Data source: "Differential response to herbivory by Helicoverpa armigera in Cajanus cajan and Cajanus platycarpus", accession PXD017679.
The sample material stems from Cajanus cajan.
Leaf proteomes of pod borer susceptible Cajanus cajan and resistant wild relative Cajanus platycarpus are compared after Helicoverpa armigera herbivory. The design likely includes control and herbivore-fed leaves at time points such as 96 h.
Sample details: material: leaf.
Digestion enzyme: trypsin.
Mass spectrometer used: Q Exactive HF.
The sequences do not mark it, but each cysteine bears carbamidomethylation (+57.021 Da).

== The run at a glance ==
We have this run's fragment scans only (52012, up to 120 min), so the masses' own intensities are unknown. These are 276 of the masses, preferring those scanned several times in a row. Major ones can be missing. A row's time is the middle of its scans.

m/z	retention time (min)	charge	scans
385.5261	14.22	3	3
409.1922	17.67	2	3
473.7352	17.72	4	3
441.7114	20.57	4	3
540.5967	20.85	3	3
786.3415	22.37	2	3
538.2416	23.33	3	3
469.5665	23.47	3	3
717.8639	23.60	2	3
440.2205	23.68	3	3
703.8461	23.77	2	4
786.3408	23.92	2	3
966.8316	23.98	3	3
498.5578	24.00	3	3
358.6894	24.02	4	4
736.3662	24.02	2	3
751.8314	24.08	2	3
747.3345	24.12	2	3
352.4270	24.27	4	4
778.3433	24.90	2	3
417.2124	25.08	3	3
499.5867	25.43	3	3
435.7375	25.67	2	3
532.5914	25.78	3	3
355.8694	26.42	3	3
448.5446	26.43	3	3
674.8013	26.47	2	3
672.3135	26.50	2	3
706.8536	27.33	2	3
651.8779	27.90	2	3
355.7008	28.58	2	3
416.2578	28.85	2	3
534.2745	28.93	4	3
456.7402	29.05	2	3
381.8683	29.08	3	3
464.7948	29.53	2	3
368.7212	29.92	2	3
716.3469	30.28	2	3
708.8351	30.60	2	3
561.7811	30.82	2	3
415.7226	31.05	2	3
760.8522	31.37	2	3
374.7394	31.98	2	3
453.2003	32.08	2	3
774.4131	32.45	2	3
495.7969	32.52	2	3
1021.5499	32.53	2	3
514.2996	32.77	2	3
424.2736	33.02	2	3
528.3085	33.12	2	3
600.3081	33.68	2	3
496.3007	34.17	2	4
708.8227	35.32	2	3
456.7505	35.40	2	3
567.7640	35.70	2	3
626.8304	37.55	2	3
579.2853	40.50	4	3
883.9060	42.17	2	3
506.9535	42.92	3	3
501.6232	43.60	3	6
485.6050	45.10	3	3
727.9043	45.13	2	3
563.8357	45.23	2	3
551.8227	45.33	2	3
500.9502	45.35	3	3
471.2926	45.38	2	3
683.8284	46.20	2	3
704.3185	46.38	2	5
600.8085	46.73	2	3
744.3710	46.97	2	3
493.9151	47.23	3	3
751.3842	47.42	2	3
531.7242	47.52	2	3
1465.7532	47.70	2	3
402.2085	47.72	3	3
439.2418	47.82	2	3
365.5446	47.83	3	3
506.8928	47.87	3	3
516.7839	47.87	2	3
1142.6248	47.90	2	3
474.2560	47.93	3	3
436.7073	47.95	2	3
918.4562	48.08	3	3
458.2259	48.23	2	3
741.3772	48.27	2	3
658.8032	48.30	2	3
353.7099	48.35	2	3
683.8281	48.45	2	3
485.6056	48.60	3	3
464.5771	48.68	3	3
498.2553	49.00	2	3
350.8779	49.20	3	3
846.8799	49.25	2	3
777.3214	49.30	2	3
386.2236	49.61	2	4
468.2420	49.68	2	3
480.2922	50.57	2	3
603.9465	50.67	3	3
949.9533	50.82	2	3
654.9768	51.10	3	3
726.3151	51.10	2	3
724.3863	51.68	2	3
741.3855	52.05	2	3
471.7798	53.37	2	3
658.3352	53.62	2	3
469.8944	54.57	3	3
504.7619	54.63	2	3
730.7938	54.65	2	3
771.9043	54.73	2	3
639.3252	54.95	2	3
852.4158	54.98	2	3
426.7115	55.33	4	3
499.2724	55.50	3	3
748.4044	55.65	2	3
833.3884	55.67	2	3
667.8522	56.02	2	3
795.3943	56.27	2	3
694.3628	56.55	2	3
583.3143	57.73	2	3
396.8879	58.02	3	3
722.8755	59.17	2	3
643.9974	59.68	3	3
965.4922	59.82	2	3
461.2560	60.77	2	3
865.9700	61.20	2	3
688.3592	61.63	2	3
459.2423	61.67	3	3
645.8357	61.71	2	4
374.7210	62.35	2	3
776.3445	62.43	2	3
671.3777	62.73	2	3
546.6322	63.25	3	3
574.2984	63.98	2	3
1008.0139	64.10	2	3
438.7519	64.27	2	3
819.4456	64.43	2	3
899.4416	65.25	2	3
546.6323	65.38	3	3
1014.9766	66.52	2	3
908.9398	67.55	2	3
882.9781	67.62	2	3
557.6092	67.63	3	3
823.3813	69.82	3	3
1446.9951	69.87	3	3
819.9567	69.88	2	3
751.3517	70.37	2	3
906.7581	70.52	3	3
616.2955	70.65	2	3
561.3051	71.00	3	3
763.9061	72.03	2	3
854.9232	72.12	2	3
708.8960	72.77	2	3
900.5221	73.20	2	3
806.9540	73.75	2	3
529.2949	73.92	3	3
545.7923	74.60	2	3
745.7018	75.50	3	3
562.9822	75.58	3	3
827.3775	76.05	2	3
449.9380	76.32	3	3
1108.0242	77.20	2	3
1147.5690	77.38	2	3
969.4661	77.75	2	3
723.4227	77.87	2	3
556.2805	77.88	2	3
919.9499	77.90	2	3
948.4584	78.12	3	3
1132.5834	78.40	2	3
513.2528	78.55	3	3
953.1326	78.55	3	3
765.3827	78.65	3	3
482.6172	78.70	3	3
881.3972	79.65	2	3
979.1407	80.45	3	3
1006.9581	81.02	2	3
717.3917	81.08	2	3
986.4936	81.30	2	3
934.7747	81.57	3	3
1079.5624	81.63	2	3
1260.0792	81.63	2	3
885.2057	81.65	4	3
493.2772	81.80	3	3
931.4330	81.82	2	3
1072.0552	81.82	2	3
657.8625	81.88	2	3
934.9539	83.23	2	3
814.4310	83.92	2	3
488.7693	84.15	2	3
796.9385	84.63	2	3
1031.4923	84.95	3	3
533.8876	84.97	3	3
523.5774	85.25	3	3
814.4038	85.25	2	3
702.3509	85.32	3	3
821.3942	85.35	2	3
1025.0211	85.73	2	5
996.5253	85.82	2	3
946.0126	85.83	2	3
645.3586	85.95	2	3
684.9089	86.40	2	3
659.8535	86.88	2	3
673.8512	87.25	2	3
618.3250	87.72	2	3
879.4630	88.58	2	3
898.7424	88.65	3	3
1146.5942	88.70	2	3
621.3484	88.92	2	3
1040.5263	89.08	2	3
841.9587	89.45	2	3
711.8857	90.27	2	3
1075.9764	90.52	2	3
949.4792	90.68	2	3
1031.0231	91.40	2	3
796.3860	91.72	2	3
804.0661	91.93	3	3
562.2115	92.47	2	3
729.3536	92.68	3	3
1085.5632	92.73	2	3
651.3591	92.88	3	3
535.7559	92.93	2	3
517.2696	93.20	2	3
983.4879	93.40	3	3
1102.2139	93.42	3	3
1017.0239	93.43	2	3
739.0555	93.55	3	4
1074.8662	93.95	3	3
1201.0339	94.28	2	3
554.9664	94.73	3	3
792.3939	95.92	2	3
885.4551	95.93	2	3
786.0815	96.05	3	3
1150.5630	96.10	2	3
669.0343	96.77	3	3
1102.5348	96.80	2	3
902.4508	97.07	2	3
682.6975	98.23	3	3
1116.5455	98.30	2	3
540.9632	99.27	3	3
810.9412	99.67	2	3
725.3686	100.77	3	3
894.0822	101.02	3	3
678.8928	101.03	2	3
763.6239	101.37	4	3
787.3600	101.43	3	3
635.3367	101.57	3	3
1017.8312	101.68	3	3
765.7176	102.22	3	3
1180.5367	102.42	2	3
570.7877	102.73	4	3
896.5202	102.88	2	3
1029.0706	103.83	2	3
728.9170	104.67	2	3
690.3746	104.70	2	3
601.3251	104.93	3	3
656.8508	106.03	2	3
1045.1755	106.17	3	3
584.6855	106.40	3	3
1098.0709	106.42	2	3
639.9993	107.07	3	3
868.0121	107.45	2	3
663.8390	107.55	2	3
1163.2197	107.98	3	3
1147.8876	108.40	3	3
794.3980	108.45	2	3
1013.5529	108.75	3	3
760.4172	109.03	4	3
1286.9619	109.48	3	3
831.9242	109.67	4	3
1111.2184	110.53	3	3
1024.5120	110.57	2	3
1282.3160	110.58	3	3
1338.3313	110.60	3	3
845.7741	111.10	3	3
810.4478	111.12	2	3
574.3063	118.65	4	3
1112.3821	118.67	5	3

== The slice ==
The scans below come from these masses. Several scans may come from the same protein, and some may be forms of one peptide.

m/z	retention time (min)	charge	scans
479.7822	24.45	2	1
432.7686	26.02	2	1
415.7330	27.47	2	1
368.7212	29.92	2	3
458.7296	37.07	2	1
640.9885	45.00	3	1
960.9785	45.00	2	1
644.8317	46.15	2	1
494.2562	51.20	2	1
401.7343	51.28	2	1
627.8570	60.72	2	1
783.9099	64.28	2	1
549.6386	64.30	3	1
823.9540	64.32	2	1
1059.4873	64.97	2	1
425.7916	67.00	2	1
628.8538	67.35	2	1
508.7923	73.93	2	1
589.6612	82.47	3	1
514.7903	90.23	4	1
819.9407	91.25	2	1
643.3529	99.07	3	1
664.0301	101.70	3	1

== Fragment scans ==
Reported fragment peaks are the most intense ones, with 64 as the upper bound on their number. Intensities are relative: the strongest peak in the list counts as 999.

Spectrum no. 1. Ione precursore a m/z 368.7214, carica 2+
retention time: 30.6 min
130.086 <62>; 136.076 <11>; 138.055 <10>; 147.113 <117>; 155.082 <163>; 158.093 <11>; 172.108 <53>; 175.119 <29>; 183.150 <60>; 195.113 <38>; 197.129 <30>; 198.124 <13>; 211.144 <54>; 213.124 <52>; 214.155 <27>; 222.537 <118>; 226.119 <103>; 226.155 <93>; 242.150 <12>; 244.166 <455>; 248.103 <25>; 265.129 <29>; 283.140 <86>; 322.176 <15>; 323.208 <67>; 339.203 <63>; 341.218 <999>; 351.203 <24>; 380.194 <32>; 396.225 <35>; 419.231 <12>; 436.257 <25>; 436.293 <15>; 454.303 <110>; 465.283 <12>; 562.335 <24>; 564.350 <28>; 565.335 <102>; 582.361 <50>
Candidate sequences:
#1 GPQLPPK | 0.99
Assigned peaks:
147.11	y(1)
244.17	y(2)
341.22	y(3)
454.30	y(4)
582.36	y(5)
155.08	b(2)
283.14	b(3)
396.23	b(4)
130.09	y(1)-NH3
226.16	y(2)-H2O
323.21	y(3)-H2O
436.29	y(4)-H2O
565.34	y(5)-NH3
265.13	b(3)-H2O
183.15	internal LP-CO
195.11	internal PP
198.12	internal PQ-CO
211.14	internal LP
214.16	internal QL-CO
226.12	internal PQ
242.15	internal QL
339.20	internal PQL
436.26	internal PQLP

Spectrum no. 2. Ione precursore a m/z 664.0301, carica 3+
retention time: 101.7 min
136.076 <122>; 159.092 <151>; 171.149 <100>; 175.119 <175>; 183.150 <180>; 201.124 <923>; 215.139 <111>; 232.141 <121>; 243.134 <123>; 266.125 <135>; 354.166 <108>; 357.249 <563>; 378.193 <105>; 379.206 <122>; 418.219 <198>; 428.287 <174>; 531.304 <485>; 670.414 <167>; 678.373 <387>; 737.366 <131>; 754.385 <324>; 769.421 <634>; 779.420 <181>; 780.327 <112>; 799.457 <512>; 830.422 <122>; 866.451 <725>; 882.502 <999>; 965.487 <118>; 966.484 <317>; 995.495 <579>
Candidate sequences:
#1 KALVNADGIIESTFLWGR | 0.99
Assigned peaks:
175.12	y(1)
232.14	y(2)
418.22	y(3)
531.30	y(4)
678.37	y(5)
779.42	y(6)
866.45	y(7)
995.50	y(8)
769.42	b(8)
882.50	b(9)
830.42	y(15)-H2O^2
215.14	internal IE-CO
243.13	internal IE
159.09	imm. W

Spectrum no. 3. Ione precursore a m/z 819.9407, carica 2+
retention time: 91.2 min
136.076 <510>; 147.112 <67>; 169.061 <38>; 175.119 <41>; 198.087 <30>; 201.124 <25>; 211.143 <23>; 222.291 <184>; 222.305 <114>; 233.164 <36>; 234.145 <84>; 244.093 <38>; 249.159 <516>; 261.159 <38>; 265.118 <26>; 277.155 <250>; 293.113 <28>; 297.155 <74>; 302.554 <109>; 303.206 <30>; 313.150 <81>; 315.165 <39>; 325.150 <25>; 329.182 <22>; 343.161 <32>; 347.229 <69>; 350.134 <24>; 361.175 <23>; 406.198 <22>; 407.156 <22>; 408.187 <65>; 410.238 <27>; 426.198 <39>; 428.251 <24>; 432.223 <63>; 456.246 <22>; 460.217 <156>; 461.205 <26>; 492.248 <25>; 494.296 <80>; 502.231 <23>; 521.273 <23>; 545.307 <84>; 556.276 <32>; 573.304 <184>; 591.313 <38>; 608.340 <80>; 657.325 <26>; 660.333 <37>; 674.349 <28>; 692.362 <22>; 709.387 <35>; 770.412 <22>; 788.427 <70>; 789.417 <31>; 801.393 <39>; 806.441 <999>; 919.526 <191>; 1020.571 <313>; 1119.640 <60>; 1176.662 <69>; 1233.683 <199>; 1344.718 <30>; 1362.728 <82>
Candidate sequences:
#1 LYEGGVTLPTNFLSK | 0.99
Assigned peaks:
147.11	y(1)
234.15	y(2)
347.23	y(3)
494.30	y(4)
608.34	y(5)
709.39	y(6)
806.44	y(7)
919.53	y(8)
1020.57	y(9)
1119.64	y(10)
1176.66	y(11)
1233.68	y(12)
1362.73	y(13)
277.16	b(2)
406.20	b(3)
591.31	y(5)-NH3
692.36	y(6)-NH3
788.43	y(7)-H2O
789.42	y(7)-NH3
1344.72	y(13)-H2O
502.23	b(5)-H2O
249.16	a(2)
201.12	internal VT
211.14	internal LP
233.16	internal FL-CO
244.09	internal EGG
261.16	internal FL
265.12	internal YE-CO
293.11	internal YE
313.15	internal PTN
315.17	internal GGVT
343.16	internal EGGV
350.13	internal YEG
407.16	internal YEGG
460.22	internal PTNF
573.30	internal PTNFL
660.33	internal PTNFLS
136.08	imm. Y

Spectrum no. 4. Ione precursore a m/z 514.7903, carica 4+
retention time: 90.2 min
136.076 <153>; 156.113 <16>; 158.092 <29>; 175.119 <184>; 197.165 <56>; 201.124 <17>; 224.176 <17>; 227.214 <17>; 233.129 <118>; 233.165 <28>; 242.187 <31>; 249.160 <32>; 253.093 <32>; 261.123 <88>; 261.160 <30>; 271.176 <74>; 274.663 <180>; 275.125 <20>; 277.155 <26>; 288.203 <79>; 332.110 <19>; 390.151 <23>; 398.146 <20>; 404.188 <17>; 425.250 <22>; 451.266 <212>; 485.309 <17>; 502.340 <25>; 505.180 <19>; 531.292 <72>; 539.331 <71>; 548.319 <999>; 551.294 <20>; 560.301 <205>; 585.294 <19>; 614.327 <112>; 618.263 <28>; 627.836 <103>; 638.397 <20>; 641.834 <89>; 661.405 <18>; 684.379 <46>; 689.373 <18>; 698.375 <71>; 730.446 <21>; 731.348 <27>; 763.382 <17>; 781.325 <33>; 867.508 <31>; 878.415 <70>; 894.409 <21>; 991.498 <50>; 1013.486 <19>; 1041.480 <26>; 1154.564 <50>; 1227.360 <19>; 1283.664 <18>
Candidate sequences:
#1 KLFILDHHDYLIPYLR | 0.99
Assigned peaks:
175.12	y(1)
288.20	y(2)
451.27	y(3)
548.32	y(4)
274.66	y(4)^2
661.41	y(5)
242.19	b(2)
502.34	b(4)
730.45	b(6)
867.51	b(7)
560.30	b(9)^2
641.83	b(10)^2
698.38	b(11)^2
158.09	y(1)-NH3
271.18	y(2)-NH3
531.29	y(4)-NH3
224.18	b(2)-H2O
485.31	b(4)-NH3
425.25	b(7)-H2O^2
551.29	b(9)-H2O^2
689.37	b(11)-H2O^2
233.13	internal PY-CO
233.17	internal LF-CO
249.16	internal YL-CO
253.09	internal DH
261.12	internal PY
261.16	internal LF
275.13	internal HH
277.16	internal YL
390.15	internal DHH
505.18	internal DHHD
136.08	imm. Y

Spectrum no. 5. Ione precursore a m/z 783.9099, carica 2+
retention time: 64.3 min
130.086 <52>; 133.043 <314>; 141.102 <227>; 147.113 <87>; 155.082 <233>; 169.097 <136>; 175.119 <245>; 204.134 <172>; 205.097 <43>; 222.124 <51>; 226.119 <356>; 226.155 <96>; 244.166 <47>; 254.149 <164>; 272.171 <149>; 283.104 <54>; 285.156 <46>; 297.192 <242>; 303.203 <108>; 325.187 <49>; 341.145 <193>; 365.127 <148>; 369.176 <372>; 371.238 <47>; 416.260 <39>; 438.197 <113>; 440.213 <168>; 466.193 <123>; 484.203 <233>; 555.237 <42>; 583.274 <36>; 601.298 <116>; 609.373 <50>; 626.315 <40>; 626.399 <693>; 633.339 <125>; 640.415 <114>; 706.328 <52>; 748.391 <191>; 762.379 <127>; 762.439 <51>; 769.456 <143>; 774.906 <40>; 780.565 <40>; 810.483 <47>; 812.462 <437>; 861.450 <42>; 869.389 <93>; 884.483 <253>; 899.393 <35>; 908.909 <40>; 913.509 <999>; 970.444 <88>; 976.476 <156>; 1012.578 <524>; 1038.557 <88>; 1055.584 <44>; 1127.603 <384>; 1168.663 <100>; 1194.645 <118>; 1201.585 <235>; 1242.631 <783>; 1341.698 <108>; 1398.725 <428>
Candidate sequences:
#1 APGVDDVTGEPLIQR | 0.99
Assigned peaks:
175.12	y(1)
416.26	y(3)
626.40	y(5)
812.46	y(7)
913.51	y(8)
1012.58	y(9)
1127.60	y(10)
1242.63	y(11)
1341.70	y(12)
1398.73	y(13)
748.39	y(14)^2
169.10	b(2)
226.12	b(3)
325.19	b(4)
440.21	b(5)
555.24	b(6)
609.37	y(5)-NH3
141.10	a(2)
297.19	a(4)
774.91	parent-H2O^2
155.08	internal PG
254.15	internal PGV
369.18	internal PGVD
484.20	internal PGVDD
583.27	internal PGVDDV

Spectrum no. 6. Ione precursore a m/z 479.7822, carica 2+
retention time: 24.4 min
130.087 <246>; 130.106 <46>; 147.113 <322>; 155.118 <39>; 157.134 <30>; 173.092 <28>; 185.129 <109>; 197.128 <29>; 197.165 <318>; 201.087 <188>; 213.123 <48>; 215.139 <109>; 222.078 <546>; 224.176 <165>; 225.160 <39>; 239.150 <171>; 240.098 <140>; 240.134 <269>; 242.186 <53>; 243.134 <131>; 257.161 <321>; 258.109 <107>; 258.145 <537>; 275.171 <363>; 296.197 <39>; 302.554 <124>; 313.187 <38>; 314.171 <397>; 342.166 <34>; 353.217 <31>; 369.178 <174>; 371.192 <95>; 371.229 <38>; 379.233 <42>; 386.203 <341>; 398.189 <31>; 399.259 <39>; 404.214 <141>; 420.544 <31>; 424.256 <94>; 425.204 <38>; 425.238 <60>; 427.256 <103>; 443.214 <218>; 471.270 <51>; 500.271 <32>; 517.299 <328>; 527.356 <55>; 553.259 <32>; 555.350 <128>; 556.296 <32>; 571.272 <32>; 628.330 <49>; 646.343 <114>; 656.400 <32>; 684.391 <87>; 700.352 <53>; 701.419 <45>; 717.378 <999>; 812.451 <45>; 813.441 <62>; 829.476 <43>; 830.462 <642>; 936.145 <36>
Candidate sequences:
#1 KLAEIEQK | 0.99
Assigned peaks:
147.11	y(1)
275.17	y(2)
404.21	y(3)
517.30	y(4)
646.34	y(5)
717.38	y(6)
830.46	y(7)
242.19	b(2)
555.35	b(5)
684.39	b(6)
812.45	b(7)
130.09	y(1)-NH3
257.16	y(2)-H2O
258.15	y(2)-NH3
386.20	y(3)-H2O
500.27	y(4)-NH3
628.33	y(5)-H2O
700.35	y(6)-NH3
813.44	y(7)-NH3
224.18	b(2)-H2O
225.16	b(2)-NH3
296.20	b(3)-NH3
424.26	b(4)-H2O
425.24	b(4)-NH3
213.12	b(4)-NH3^2
527.36	a(5)
656.40	a(6)
471.27	parent-NH3^2
157.13	internal LA-CO
173.09	internal AE-CO
185.13	internal LA
201.09	internal AE
215.14	internal EI-CO
240.10	internal EQ-H2O
243.13	internal EI
258.11	internal EQ
314.17	internal LAE
371.19	internal IEQ
427.26	internal LAEI
443.21	internal AEIE

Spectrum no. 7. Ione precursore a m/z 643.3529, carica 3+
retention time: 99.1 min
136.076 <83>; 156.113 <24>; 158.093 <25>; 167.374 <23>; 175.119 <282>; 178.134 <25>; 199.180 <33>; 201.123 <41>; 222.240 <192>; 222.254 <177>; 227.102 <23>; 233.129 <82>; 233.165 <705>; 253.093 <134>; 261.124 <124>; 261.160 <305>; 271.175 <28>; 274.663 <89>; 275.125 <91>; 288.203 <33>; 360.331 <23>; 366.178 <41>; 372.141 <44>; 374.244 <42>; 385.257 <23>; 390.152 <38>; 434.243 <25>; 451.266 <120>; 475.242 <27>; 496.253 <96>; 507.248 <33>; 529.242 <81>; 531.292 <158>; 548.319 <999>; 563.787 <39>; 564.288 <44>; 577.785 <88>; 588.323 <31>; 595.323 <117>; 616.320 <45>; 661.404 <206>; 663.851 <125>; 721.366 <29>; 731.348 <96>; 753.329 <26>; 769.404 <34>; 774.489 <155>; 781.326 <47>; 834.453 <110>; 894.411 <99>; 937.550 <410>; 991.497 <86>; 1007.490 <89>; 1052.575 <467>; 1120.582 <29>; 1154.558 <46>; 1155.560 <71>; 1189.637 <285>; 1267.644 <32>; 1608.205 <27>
Against scan 4, this peptide measures about 128.10 Da lighter. Recurring here: scan 4's y(1), y(2), y(3), y(4), y(4)^2 and y(5). Shifted by that mass, divided by the ion's charge: that scan's b(4) to 374.24 (b(3) here), b(9)^2 to 496.25 (b(8)^2 here), b(10)^2 to 577.79 (b(9)^2 here).
Candidate sequences:
#1 LFILDHHDYLIPYLR | 0.99
Assigned peaks:
175.12	y(1)
288.20	y(2)
451.27	y(3)
548.32	y(4)
274.66	y(4)^2
661.40	y(5)
774.49	y(6)
937.55	y(7)
1052.58	y(8)
1189.64	y(9)
595.32	y(9)^2
663.85	y(10)^2
721.37	y(11)^2
834.45	y(13)^2
261.16	b(2)
374.24	b(3)
991.50	b(8)
496.25	b(8)^2
1154.56	b(9)
577.79	b(9)^2
1267.64	b(10)
158.09	y(1)-NH3
271.18	y(2)-NH3
434.24	y(3)-NH3
531.29	y(4)-NH3
233.17	a(2)
233.13	internal PY-CO
253.09	internal DH
261.12	internal PY
275.13	internal HH
366.18	internal LDH
390.15	internal DHH
529.24	internal HDYL
136.08	imm. Y

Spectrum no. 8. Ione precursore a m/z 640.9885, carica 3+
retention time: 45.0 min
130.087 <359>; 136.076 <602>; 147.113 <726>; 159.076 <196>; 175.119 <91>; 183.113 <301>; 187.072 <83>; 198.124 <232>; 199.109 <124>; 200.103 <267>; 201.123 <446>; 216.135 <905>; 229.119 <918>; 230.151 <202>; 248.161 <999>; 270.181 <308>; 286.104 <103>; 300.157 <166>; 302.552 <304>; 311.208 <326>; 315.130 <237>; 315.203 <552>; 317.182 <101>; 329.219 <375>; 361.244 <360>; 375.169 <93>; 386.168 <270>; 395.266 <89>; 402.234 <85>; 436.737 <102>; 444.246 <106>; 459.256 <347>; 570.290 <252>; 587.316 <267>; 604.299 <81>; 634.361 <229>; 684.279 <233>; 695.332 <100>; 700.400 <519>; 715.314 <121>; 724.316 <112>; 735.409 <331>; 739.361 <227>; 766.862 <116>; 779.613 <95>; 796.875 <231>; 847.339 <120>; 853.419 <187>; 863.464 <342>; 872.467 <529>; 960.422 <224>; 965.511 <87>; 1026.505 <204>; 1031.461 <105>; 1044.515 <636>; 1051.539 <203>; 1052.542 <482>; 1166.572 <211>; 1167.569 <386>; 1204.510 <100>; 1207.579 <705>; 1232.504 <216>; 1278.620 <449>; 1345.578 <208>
Candidate sequences:
#1 SKLDAQAYGDHTCIITK | 0.99
Assigned peaks:
147.11	y(1)
248.16	y(2)
361.24	y(3)
634.36	y(5)
735.41	y(6)
872.47	y(7)
436.74	y(7)^2
1044.52	y(9)
1207.58	y(10)
604.30	y(10)^2
1278.62	y(11)
739.36	y(13)^2
796.88	y(14)^2
853.42	y(15)^2
216.14	b(2)
329.22	b(3)
444.25	b(4)
724.32	b(13)^2
130.09	y(1)-NH3
230.15	y(2)-H2O
1026.51	y(9)-H2O
695.33	y(12)-NH3^2
198.12	b(2)-H2O
199.11	b(2)-NH3
311.21	b(3)-H2O
715.31	b(13)-H2O^2
159.08	internal DA-CO
187.07	internal DA
200.10	internal AQ
201.12	internal LD-CO
229.12	internal LD
300.16	internal LDA
315.13	internal DAQ
375.17	internal TCI
386.17	internal DAQA
136.08	imm. Y

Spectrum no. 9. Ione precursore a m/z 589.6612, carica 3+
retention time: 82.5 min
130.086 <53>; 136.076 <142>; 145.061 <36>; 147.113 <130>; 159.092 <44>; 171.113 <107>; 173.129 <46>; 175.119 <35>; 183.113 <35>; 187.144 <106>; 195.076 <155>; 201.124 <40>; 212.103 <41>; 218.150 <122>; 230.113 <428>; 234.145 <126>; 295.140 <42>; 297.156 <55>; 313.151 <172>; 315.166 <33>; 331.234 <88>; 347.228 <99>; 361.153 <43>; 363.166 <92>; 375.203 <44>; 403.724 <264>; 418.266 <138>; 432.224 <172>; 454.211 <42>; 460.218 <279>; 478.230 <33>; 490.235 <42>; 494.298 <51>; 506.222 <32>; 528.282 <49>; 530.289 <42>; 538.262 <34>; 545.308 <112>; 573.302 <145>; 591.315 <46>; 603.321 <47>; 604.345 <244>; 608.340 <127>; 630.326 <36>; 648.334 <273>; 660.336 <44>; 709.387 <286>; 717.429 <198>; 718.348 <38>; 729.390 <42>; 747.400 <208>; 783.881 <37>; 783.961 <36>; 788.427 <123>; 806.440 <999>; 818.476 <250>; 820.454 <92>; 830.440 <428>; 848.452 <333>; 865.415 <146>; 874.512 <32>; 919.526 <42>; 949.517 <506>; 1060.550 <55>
Compared with scan 3, the neutral mass is about 128.09 Da heavier. The peaks in common include that scan's y(1), y(2), y(3), y(4), y(5), y(6), y(7) and y(8).
Candidate sequences:
#1 KLYEGGVTLPTNFLSK | 0.99
Assigned peaks:
147.11	y(1)
234.15	y(2)
347.23	y(3)
494.30	y(4)
608.34	y(5)
709.39	y(6)
806.44	y(7)
403.72	y(7)^2
919.53	y(8)
591.32	b(5)
648.33	b(6)
747.40	b(7)
848.45	b(8)
130.09	y(1)-NH3
788.43	y(7)-H2O
573.30	b(5)-H2O
630.33	b(6)-H2O
729.39	b(7)-H2O
830.44	b(8)-H2O
820.45	a(8)
173.13	internal VT-CO
183.11	internal VT-H2O
201.12	internal VT
295.14	internal PTN-H2O
313.15	internal PTN
315.17	internal GGVT
363.17	internal TNF
375.20	internal NFL
460.22	internal PTNF
660.34	internal PTNFLS
136.08	imm. Y

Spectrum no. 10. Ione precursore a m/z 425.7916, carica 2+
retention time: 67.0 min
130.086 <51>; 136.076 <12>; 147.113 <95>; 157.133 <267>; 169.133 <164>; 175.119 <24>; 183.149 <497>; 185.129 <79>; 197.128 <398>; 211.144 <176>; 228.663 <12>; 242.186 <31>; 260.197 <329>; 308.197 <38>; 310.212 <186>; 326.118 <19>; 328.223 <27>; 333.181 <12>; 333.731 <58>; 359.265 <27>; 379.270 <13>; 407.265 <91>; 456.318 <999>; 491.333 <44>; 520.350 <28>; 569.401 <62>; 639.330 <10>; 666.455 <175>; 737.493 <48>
Candidate sequences:
#1 IAPIPVIK | 0.99
Assigned peaks:
147.11	y(1)
260.20	y(2)
359.27	y(3)
456.32	y(4)
228.66	y(4)^2
569.40	y(5)
666.46	y(6)
333.73	y(6)^2
737.49	y(7)
185.13	b(2)
130.09	y(1)-NH3
242.19	y(2)-H2O
157.13	a(2)
169.13	internal PV-CO
183.15	internal PI-CO
197.13	internal PV
211.14	internal PI
308.20	internal PIP
310.21	internal IPV
407.27	internal PIPV
520.35	internal PIPVI

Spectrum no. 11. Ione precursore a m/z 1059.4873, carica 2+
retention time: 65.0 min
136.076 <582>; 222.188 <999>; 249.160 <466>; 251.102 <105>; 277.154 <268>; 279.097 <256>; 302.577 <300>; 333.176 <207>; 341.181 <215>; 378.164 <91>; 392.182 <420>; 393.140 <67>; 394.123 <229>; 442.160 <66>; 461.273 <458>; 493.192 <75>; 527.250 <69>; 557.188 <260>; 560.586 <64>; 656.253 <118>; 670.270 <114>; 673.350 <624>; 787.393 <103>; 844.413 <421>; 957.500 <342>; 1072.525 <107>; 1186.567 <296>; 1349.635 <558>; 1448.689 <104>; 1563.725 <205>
Candidate sequences:
#1 IYDYDVYNDLGNPDKGEK | 0.99
Assigned peaks:
333.18	y(3)
461.27	y(4)
673.35	y(6)
787.39	y(7)
844.41	y(8)
957.50	y(9)
1072.53	y(10)
1186.57	y(11)
1349.64	y(12)
1448.69	y(13)
1563.73	y(14)
277.15	b(2)
392.18	b(3)
670.27	b(5)
249.16	a(2)
251.10	internal YD-CO
279.10	internal YD
341.18	internal PDK
378.16	internal YDV
393.14	internal YND
394.12	internal DYD
442.16	internal YDY
493.19	internal DYDV
557.19	internal YDYD
136.08	imm. Y

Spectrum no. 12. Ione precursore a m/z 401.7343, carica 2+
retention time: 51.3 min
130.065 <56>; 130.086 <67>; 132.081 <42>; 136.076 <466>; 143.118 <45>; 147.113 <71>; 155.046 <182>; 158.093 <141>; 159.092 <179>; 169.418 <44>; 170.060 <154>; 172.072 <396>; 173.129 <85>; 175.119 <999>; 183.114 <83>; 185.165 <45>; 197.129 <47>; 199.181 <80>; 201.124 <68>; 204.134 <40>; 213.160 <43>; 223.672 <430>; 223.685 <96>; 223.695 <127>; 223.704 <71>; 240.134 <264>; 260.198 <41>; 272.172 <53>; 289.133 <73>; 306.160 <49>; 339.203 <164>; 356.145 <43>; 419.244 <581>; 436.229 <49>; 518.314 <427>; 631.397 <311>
Candidate sequences:
#1 GNLVIMR | 0.99
Assigned peaks:
175.12	y(1)
306.16	y(2)
419.24	y(3)
518.31	y(4)
631.40	y(5)
172.07	b(2)
158.09	y(1)-NH3
289.13	y(2)-NH3
155.05	b(2)-NH3
185.17	internal LV-CO
213.16	internal LV

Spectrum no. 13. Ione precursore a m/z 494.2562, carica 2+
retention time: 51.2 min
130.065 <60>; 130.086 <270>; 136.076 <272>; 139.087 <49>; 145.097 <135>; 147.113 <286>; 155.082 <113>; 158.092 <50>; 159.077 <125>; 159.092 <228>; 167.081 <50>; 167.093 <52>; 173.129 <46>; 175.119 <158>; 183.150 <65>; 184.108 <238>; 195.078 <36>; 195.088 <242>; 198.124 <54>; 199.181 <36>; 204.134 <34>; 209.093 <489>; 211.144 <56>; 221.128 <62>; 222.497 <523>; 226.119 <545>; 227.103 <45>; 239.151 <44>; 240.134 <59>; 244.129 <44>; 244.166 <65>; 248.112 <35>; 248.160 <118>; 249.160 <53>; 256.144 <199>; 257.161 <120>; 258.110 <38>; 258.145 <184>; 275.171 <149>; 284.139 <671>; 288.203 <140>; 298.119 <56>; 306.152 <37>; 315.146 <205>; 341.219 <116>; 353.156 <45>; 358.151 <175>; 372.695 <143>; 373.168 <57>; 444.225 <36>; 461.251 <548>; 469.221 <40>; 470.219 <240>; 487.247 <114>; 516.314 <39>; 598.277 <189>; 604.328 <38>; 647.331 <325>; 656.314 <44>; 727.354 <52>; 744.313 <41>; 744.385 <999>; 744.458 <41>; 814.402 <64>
Candidate sequences:
#1 DKPWWQK | 0.99
Assigned peaks:
147.11	y(1)
275.17	y(2)
461.25	y(3)
647.33	y(4)
744.39	y(5)
372.70	y(5)^2
244.13	b(2)
130.09	y(1)-NH3
257.16	y(2)-H2O
258.15	y(2)-NH3
444.23	y(3)-NH3
727.35	y(5)-NH3
226.12	b(2)-H2O
227.10	b(2)-NH3
470.22	internal PWW
598.28	internal PWWQ
159.09	imm. W

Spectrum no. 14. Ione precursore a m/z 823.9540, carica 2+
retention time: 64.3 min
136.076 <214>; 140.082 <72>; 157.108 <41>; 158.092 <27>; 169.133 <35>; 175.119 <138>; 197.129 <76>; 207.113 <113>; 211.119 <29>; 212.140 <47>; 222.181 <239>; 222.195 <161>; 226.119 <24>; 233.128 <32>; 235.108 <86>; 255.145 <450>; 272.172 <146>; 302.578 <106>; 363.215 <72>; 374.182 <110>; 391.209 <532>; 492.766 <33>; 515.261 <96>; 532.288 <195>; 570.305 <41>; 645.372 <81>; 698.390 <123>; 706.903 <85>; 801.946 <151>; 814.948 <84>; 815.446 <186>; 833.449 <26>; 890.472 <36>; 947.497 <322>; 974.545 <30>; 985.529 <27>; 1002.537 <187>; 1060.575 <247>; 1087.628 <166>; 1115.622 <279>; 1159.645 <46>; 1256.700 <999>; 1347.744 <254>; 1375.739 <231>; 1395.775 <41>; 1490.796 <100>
Candidate sequences:
#1 YARPVLGGSTLPYPR | 0.99
Assigned peaks:
175.12	y(1)
272.17	y(2)
532.29	y(4)
645.37	y(5)
833.45	y(7)
890.47	y(8)
947.50	y(9)
1060.58	y(10)
1159.65	y(11)
1256.70	y(12)
706.90	y(13)^2
235.11	b(2)
391.21	b(3)
1002.54	b(10)
1115.62	b(11)
1375.74	b(13)
157.11	y(1)-H2O
158.09	y(1)-NH3
255.15	y(2)-NH3
515.26	y(4)-NH3
1395.78	y(13)-NH3
698.39	y(13)-NH3^2
374.18	b(3)-NH3
570.31	b(5)-NH3
492.77	b(10)-H2O^2
207.11	a(2)
363.22	a(3)
974.55	a(10)
1087.63	a(11)
1347.74	a(13)
814.95	parent-H2O^2
815.45	parent-NH3^2
169.13	internal PV-CO
197.13	internal PV
136.08	imm. Y

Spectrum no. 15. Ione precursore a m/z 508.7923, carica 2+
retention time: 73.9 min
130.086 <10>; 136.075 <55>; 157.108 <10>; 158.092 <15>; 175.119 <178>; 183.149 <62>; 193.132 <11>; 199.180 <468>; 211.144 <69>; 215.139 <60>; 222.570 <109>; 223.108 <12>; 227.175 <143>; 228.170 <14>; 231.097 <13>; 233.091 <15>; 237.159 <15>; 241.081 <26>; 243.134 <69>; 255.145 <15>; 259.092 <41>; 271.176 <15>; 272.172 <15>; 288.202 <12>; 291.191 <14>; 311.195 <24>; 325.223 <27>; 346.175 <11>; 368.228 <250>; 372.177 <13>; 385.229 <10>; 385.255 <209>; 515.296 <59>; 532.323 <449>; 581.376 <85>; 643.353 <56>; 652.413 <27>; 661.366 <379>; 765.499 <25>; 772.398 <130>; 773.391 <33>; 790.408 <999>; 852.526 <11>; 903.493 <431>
Candidate sequences:
#1 ILEEFPLR | 0.99
Assigned peaks:
175.12	y(1)
288.20	y(2)
385.26	y(3)
532.32	y(4)
661.37	y(5)
790.41	y(6)
903.49	y(7)
227.18	b(2)
157.11	y(1)-H2O
158.09	y(1)-NH3
271.18	y(2)-NH3
368.23	y(3)-NH3
515.30	y(4)-NH3
643.35	y(5)-H2O
772.40	y(6)-H2O
199.18	a(2)
183.15	internal PL-CO
211.14	internal PL
215.14	internal LE-CO
231.10	internal EE-CO
241.08	internal EE-H2O
243.13	internal LE
259.09	internal EE
372.18	internal LEE

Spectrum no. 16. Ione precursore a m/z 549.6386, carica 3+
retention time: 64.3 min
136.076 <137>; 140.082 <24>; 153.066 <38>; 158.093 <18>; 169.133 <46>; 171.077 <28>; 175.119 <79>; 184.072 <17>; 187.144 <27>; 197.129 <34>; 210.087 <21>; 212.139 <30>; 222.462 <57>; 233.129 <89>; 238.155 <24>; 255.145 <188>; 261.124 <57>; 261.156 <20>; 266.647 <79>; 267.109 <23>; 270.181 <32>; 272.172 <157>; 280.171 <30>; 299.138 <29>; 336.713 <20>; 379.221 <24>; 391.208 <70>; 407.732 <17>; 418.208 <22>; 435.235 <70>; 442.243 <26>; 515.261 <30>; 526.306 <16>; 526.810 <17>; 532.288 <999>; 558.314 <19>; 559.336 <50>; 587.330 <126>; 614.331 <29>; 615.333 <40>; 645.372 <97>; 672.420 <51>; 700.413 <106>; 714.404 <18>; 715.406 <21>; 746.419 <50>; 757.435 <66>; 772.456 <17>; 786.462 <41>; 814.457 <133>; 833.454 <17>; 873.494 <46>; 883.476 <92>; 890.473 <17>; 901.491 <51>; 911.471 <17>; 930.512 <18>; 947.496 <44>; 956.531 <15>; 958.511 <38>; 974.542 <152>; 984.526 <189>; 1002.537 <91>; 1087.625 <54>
Same neutral mass as scan 14, at another charge and at about the same time. Recurring here: that scan's b(10), y(1), y(2), y(4), y(5), y(7), y(8) and y(9).
Candidate sequences:
#1 YARPVLGGSTLPYPR | 0.99
Assigned peaks:
175.12	y(1)
272.17	y(2)
435.24	y(3)
532.29	y(4)
266.65	y(4)^2
645.37	y(5)
746.42	y(6)
833.45	y(7)
890.47	y(8)
947.50	y(9)
391.21	b(3)
587.33	b(5)
700.41	b(6)
757.44	b(7)
379.22	b(7)^2
814.46	b(8)
407.73	b(8)^2
901.49	b(9)
1002.54	b(10)
558.31	b(11)^2
158.09	y(1)-NH3
255.15	y(2)-NH3
418.21	y(3)-NH3
515.26	y(4)-NH3
883.48	b(9)-H2O
442.24	b(9)-H2O^2
984.53	b(10)-H2O
559.34	a(5)
672.42	a(6)
786.46	a(8)
873.49	a(9)
974.54	a(10)
169.13	internal PV-CO
197.13	internal PV
233.13	internal PY-CO
261.12	internal PY
270.18	internal VLG
136.08	imm. Y

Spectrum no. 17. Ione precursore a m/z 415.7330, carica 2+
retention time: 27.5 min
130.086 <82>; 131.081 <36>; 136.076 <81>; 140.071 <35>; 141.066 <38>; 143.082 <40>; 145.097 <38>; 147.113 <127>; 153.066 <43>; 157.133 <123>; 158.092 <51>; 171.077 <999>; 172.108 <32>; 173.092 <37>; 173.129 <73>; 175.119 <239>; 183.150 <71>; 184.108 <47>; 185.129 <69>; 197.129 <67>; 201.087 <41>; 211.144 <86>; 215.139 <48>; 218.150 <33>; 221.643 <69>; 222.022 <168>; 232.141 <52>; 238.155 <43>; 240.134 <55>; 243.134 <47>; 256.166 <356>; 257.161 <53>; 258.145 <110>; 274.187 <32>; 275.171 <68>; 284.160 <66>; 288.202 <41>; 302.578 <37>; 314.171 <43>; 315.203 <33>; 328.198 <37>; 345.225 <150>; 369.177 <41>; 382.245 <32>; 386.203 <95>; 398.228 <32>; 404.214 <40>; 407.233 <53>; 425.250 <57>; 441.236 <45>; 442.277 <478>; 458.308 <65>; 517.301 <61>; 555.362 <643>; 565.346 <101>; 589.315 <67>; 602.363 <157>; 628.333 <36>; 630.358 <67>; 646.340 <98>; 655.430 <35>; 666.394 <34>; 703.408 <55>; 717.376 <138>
Relative to scan 6, the neutral mass is about 128.10 Da lighter. The peaks in common include scan 6's y(1), y(2), y(3), y(4), y(5) and y(6).
Candidate sequences:
#1 LAEIEQK | 0.95
Assigned peaks:
147.11	y(1)
275.17	y(2)
404.21	y(3)
517.30	y(4)
646.34	y(5)
717.38	y(6)
185.13	b(2)
314.17	b(3)
130.09	y(1)-NH3
257.16	y(2)-H2O
258.15	y(2)-NH3
386.20	y(3)-H2O
628.33	y(5)-H2O
157.13	a(2)

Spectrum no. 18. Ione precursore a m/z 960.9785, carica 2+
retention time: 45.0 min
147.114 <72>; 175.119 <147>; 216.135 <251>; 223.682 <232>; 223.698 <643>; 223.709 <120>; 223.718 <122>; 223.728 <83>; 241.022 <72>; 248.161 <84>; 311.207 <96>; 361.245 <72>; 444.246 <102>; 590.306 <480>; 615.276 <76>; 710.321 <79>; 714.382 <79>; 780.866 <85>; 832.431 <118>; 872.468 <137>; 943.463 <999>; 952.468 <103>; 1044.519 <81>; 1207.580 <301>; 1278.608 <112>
The same neutral mass as scan 8, at another charge and at about the same time. The peaks in common include that scan's b(4), y(1), y(2), y(3), y(7), y(9), y(10) and y(11).
Candidate sequences:
#1 SKLDAQAYGDHTCIITK | 0.99
Assigned peaks:
147.11	y(1)
248.16	y(2)
361.25	y(3)
872.47	y(7)
1044.52	y(9)
1207.58	y(10)
1278.61	y(11)
216.14	b(2)
444.25	b(4)
714.38	b(7)
780.87	b(14)^2
311.21	b(3)-H2O
952.47	parent-NH3^2

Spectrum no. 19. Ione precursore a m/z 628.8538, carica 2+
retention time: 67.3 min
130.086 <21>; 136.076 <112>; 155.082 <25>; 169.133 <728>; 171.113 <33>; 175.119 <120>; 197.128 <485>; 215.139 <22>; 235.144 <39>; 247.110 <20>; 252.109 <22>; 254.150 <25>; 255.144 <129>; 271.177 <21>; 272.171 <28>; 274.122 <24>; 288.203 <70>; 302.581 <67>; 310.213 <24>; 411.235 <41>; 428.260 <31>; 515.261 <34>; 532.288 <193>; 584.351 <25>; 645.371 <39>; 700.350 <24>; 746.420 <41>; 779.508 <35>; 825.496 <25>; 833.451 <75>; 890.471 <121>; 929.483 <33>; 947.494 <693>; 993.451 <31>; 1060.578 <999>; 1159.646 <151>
Compared with scan 14, this peptide measures about 390.20 Da lighter. Recurring here: that scan's y(2), y(4), y(5), y(7), y(8), y(9), y(10) and y(11).
Candidate sequences:
#1 PVLGGSTLPYPR | 0.99
Assigned peaks:
175.12	y(1)
272.17	y(2)
532.29	y(4)
645.37	y(5)
746.42	y(6)
833.45	y(7)
890.47	y(8)
947.49	y(9)
1060.58	y(10)
1159.65	y(11)
197.13	b(2)
310.21	b(3)
255.14	y(2)-NH3
515.26	y(4)-NH3
929.48	y(9)-H2O
169.13	a(2)
171.11	internal LG
215.14	internal TL
136.08	imm. Y

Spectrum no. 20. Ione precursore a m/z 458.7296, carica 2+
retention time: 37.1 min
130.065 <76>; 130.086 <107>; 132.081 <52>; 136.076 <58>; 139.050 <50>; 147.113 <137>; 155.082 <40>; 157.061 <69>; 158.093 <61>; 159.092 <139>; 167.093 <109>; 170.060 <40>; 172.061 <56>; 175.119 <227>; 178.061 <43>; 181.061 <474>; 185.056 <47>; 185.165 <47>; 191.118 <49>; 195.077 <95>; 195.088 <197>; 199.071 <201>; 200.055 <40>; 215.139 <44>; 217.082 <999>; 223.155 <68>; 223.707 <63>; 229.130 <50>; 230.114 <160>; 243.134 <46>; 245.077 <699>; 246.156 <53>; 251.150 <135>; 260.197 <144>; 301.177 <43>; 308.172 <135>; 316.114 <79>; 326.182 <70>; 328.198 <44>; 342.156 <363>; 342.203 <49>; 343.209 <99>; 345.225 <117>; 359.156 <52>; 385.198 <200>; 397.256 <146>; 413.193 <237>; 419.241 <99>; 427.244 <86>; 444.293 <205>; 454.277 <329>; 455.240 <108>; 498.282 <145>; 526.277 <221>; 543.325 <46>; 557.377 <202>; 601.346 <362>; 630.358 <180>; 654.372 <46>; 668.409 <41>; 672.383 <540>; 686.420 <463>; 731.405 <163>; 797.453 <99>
Candidate sequences:
#1 DEAFGHLK | 0.99
Assigned peaks:
147.11	y(1)
260.20	y(2)
397.26	y(3)
454.28	y(4)
601.35	y(5)
301.18	y(5)^2
672.38	y(6)
245.08	b(2)
316.11	b(3)
130.09	y(1)-NH3
217.08	a(2)
308.17	internal GHL
342.16	internal FGH
413.19	internal AFGH
455.24	internal FGHL

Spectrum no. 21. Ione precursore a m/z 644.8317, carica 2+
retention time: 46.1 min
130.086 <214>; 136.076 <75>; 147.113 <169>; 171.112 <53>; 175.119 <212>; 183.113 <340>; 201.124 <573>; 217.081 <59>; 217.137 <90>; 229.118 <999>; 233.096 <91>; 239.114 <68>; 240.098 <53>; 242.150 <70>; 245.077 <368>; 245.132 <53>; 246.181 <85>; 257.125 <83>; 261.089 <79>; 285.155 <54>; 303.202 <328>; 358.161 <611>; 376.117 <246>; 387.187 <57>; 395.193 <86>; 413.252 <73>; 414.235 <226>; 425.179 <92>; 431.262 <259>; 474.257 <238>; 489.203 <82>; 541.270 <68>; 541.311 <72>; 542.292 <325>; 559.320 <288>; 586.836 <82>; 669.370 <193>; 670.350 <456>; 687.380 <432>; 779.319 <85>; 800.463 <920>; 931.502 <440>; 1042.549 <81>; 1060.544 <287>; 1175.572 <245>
Candidate sequences:
#1 LDEMLQQQGVK | 0.99
Assigned peaks:
147.11	y(1)
246.18	y(2)
303.20	y(3)
431.26	y(4)
559.32	y(5)
687.38	y(6)
800.46	y(7)
931.50	y(8)
1060.54	y(9)
1175.57	y(10)
229.12	b(2)
358.16	b(3)
489.20	b(4)
130.09	y(1)-NH3
413.25	y(4)-H2O
414.24	y(4)-NH3
542.29	y(5)-NH3
670.35	y(6)-NH3
201.12	a(2)
217.08	internal DE-CO
217.14	internal ML-CO
233.10	internal EM-CO
242.15	internal LQ
245.08	internal DE
245.13	internal ML
257.13	internal QQ
261.09	internal EM
285.16	internal QGV
376.12	internal DEM

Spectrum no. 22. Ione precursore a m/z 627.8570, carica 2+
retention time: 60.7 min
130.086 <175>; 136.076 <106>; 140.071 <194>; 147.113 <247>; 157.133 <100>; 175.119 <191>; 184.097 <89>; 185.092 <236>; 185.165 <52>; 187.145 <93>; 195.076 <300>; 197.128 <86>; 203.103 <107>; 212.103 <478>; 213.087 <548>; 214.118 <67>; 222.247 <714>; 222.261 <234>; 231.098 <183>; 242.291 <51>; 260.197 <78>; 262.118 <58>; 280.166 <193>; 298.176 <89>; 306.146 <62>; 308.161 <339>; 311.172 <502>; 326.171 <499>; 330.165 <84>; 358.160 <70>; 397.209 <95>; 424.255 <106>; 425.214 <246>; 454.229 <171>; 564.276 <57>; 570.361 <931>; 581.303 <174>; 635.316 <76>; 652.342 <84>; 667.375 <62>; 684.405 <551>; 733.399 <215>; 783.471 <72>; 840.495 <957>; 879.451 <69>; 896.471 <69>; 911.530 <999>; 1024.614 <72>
Candidate sequences:
#1 ETIAGVNPNVIK | 0.99
Assigned peaks:
147.11	y(1)
260.20	y(2)
570.36	y(5)
684.41	y(6)
783.47	y(7)
840.50	y(8)
911.53	y(9)
1024.61	y(10)
231.10	b(2)
130.09	y(1)-NH3
667.38	y(6)-NH3
213.09	b(2)-H2O
326.17	b(3)-H2O
397.21	b(4)-H2O
454.23	b(5)-H2O
203.10	a(2)
212.10	internal NP
214.12	internal VN
311.17	internal VNP
424.26	internal PNVI
425.21	internal VNPN

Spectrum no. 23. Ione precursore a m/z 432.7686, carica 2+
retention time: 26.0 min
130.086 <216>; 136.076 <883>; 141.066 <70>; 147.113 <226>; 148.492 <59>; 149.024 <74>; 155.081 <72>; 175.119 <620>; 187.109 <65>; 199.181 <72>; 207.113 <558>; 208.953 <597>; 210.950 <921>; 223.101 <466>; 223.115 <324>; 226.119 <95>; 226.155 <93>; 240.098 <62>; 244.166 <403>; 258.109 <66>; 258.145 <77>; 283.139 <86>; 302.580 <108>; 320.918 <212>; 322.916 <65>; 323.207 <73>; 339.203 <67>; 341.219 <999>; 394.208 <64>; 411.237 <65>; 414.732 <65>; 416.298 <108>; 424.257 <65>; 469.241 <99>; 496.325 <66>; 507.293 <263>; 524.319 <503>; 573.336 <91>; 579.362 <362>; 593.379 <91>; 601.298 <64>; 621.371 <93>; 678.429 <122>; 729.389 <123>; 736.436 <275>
Compared with scan 1, this peptide measures about 128.09 Da heavier. Shared peaks include that scan's y(1), y(2) and y(3). Shifted by that mass: scan 1's b(3) to 411.24 (b(4) here), b(4) to 524.32 (b(5) here).
Candidate sequences:
#1 KGPQLPPK | 0.99
Assigned peaks:
147.11	y(1)
244.17	y(2)
341.22	y(3)
736.44	y(7)
411.24	b(4)
524.32	b(5)
621.37	b(6)
130.09	y(1)-NH3
226.16	y(2)-H2O
323.21	y(3)-H2O
394.21	b(4)-NH3
507.29	b(5)-NH3
496.33	a(5)
593.38	a(6)
424.26	parent-NH3^2
283.14	internal GPQ
339.20	internal PQL

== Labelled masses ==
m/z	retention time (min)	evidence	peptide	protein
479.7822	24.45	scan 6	KLAEIEQK	Lipoxygenase (A0A151SUB3)
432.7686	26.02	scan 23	KGPQLPPK	Photosystem I reaction center subunit VI (A0A151QT94)
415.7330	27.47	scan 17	LAEIEQK	Lipoxygenase (A0A151SUB3)
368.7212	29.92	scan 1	GPQLPPK	Photosystem I reaction center subunit VI (A0A151QT94)
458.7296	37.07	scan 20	DEAFGHLK	Lipoxygenase (A0A151SUB3)
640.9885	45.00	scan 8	SKLDAQAYGDHTCIITK	Lipoxygenase (A0A151SUB3)
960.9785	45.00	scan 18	SKLDAQAYGDHTCIITK	Lipoxygenase (A0A151SUB3)
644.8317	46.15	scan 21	LDEMLQQQGVK	adenylate kinase (A0A151TE34)
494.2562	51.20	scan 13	DKPWWQK	Lipoxygenase (A0A151SUB3)
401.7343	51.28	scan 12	GNLVIMR	Lipoxygenase (A0A151SUB3)
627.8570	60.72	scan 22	ETIAGVNPNVIK	Lipoxygenase (A0A151SUB3)
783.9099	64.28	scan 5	APGVDDVTGEPLIQR	adenylate kinase (A0A151TE34)
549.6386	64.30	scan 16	YARPVLGGSTLPYPR	Lipoxygenase (A0A151SUB3)
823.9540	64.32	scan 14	YARPVLGGSTLPYPR	Lipoxygenase (A0A151SUB3)
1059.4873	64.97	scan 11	IYDYDVYNDLGNPDKGEK	Lipoxygenase (A0A151SUB3)
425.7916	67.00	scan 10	IAPIPVIK	Lipoxygenase (A0A151SUB3)
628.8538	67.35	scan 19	PVLGGSTLPYPR	Lipoxygenase (A0A151SUB3)
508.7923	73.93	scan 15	ILEEFPLR	Lipoxygenase (A0A151SUB3)
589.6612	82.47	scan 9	KLYEGGVTLPTNFLSK	Lipoxygenase (A0A151SUB3)
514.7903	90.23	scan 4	KLFILDHHDYLIPYLR	Lipoxygenase (A0A151SUB3)
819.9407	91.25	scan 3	LYEGGVTLPTNFLSK	Lipoxygenase (A0A151SUB3)
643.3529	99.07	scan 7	LFILDHHDYLIPYLR	Lipoxygenase (A0A151SUB3)
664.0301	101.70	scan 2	KALVNADGIIESTFLWGR	Lipoxygenase (A0A151SUB3)

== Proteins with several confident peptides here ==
- Scans 1 and 23: 2 peptides of Photosystem I reaction center subunit VI (KK1_045689, A0A151QT94). These scans cover residues 130-137 of its 144 residues.
- Scans 2, 3, 4, 6, 7, 8, 9, 10, 11, 12, 13, 14, 15, 16, 17, 18, 19, 20 and 22: 17 peptides of Lipoxygenase (KK1_013810, A0A151SUB3). These scans cover residues 22-39, 82-89, 555-561, 758-772, 847-870, 905-941, 961-976, 1932-1949, 2050-2056 and 2177-2184 of its 2227 residues.
- Scans 5 and 21: 2 peptides of adenylate kinase (KK1_011537, A0A151TE34). These scans cover residues 125-135 and 175-189 of its 242 residues.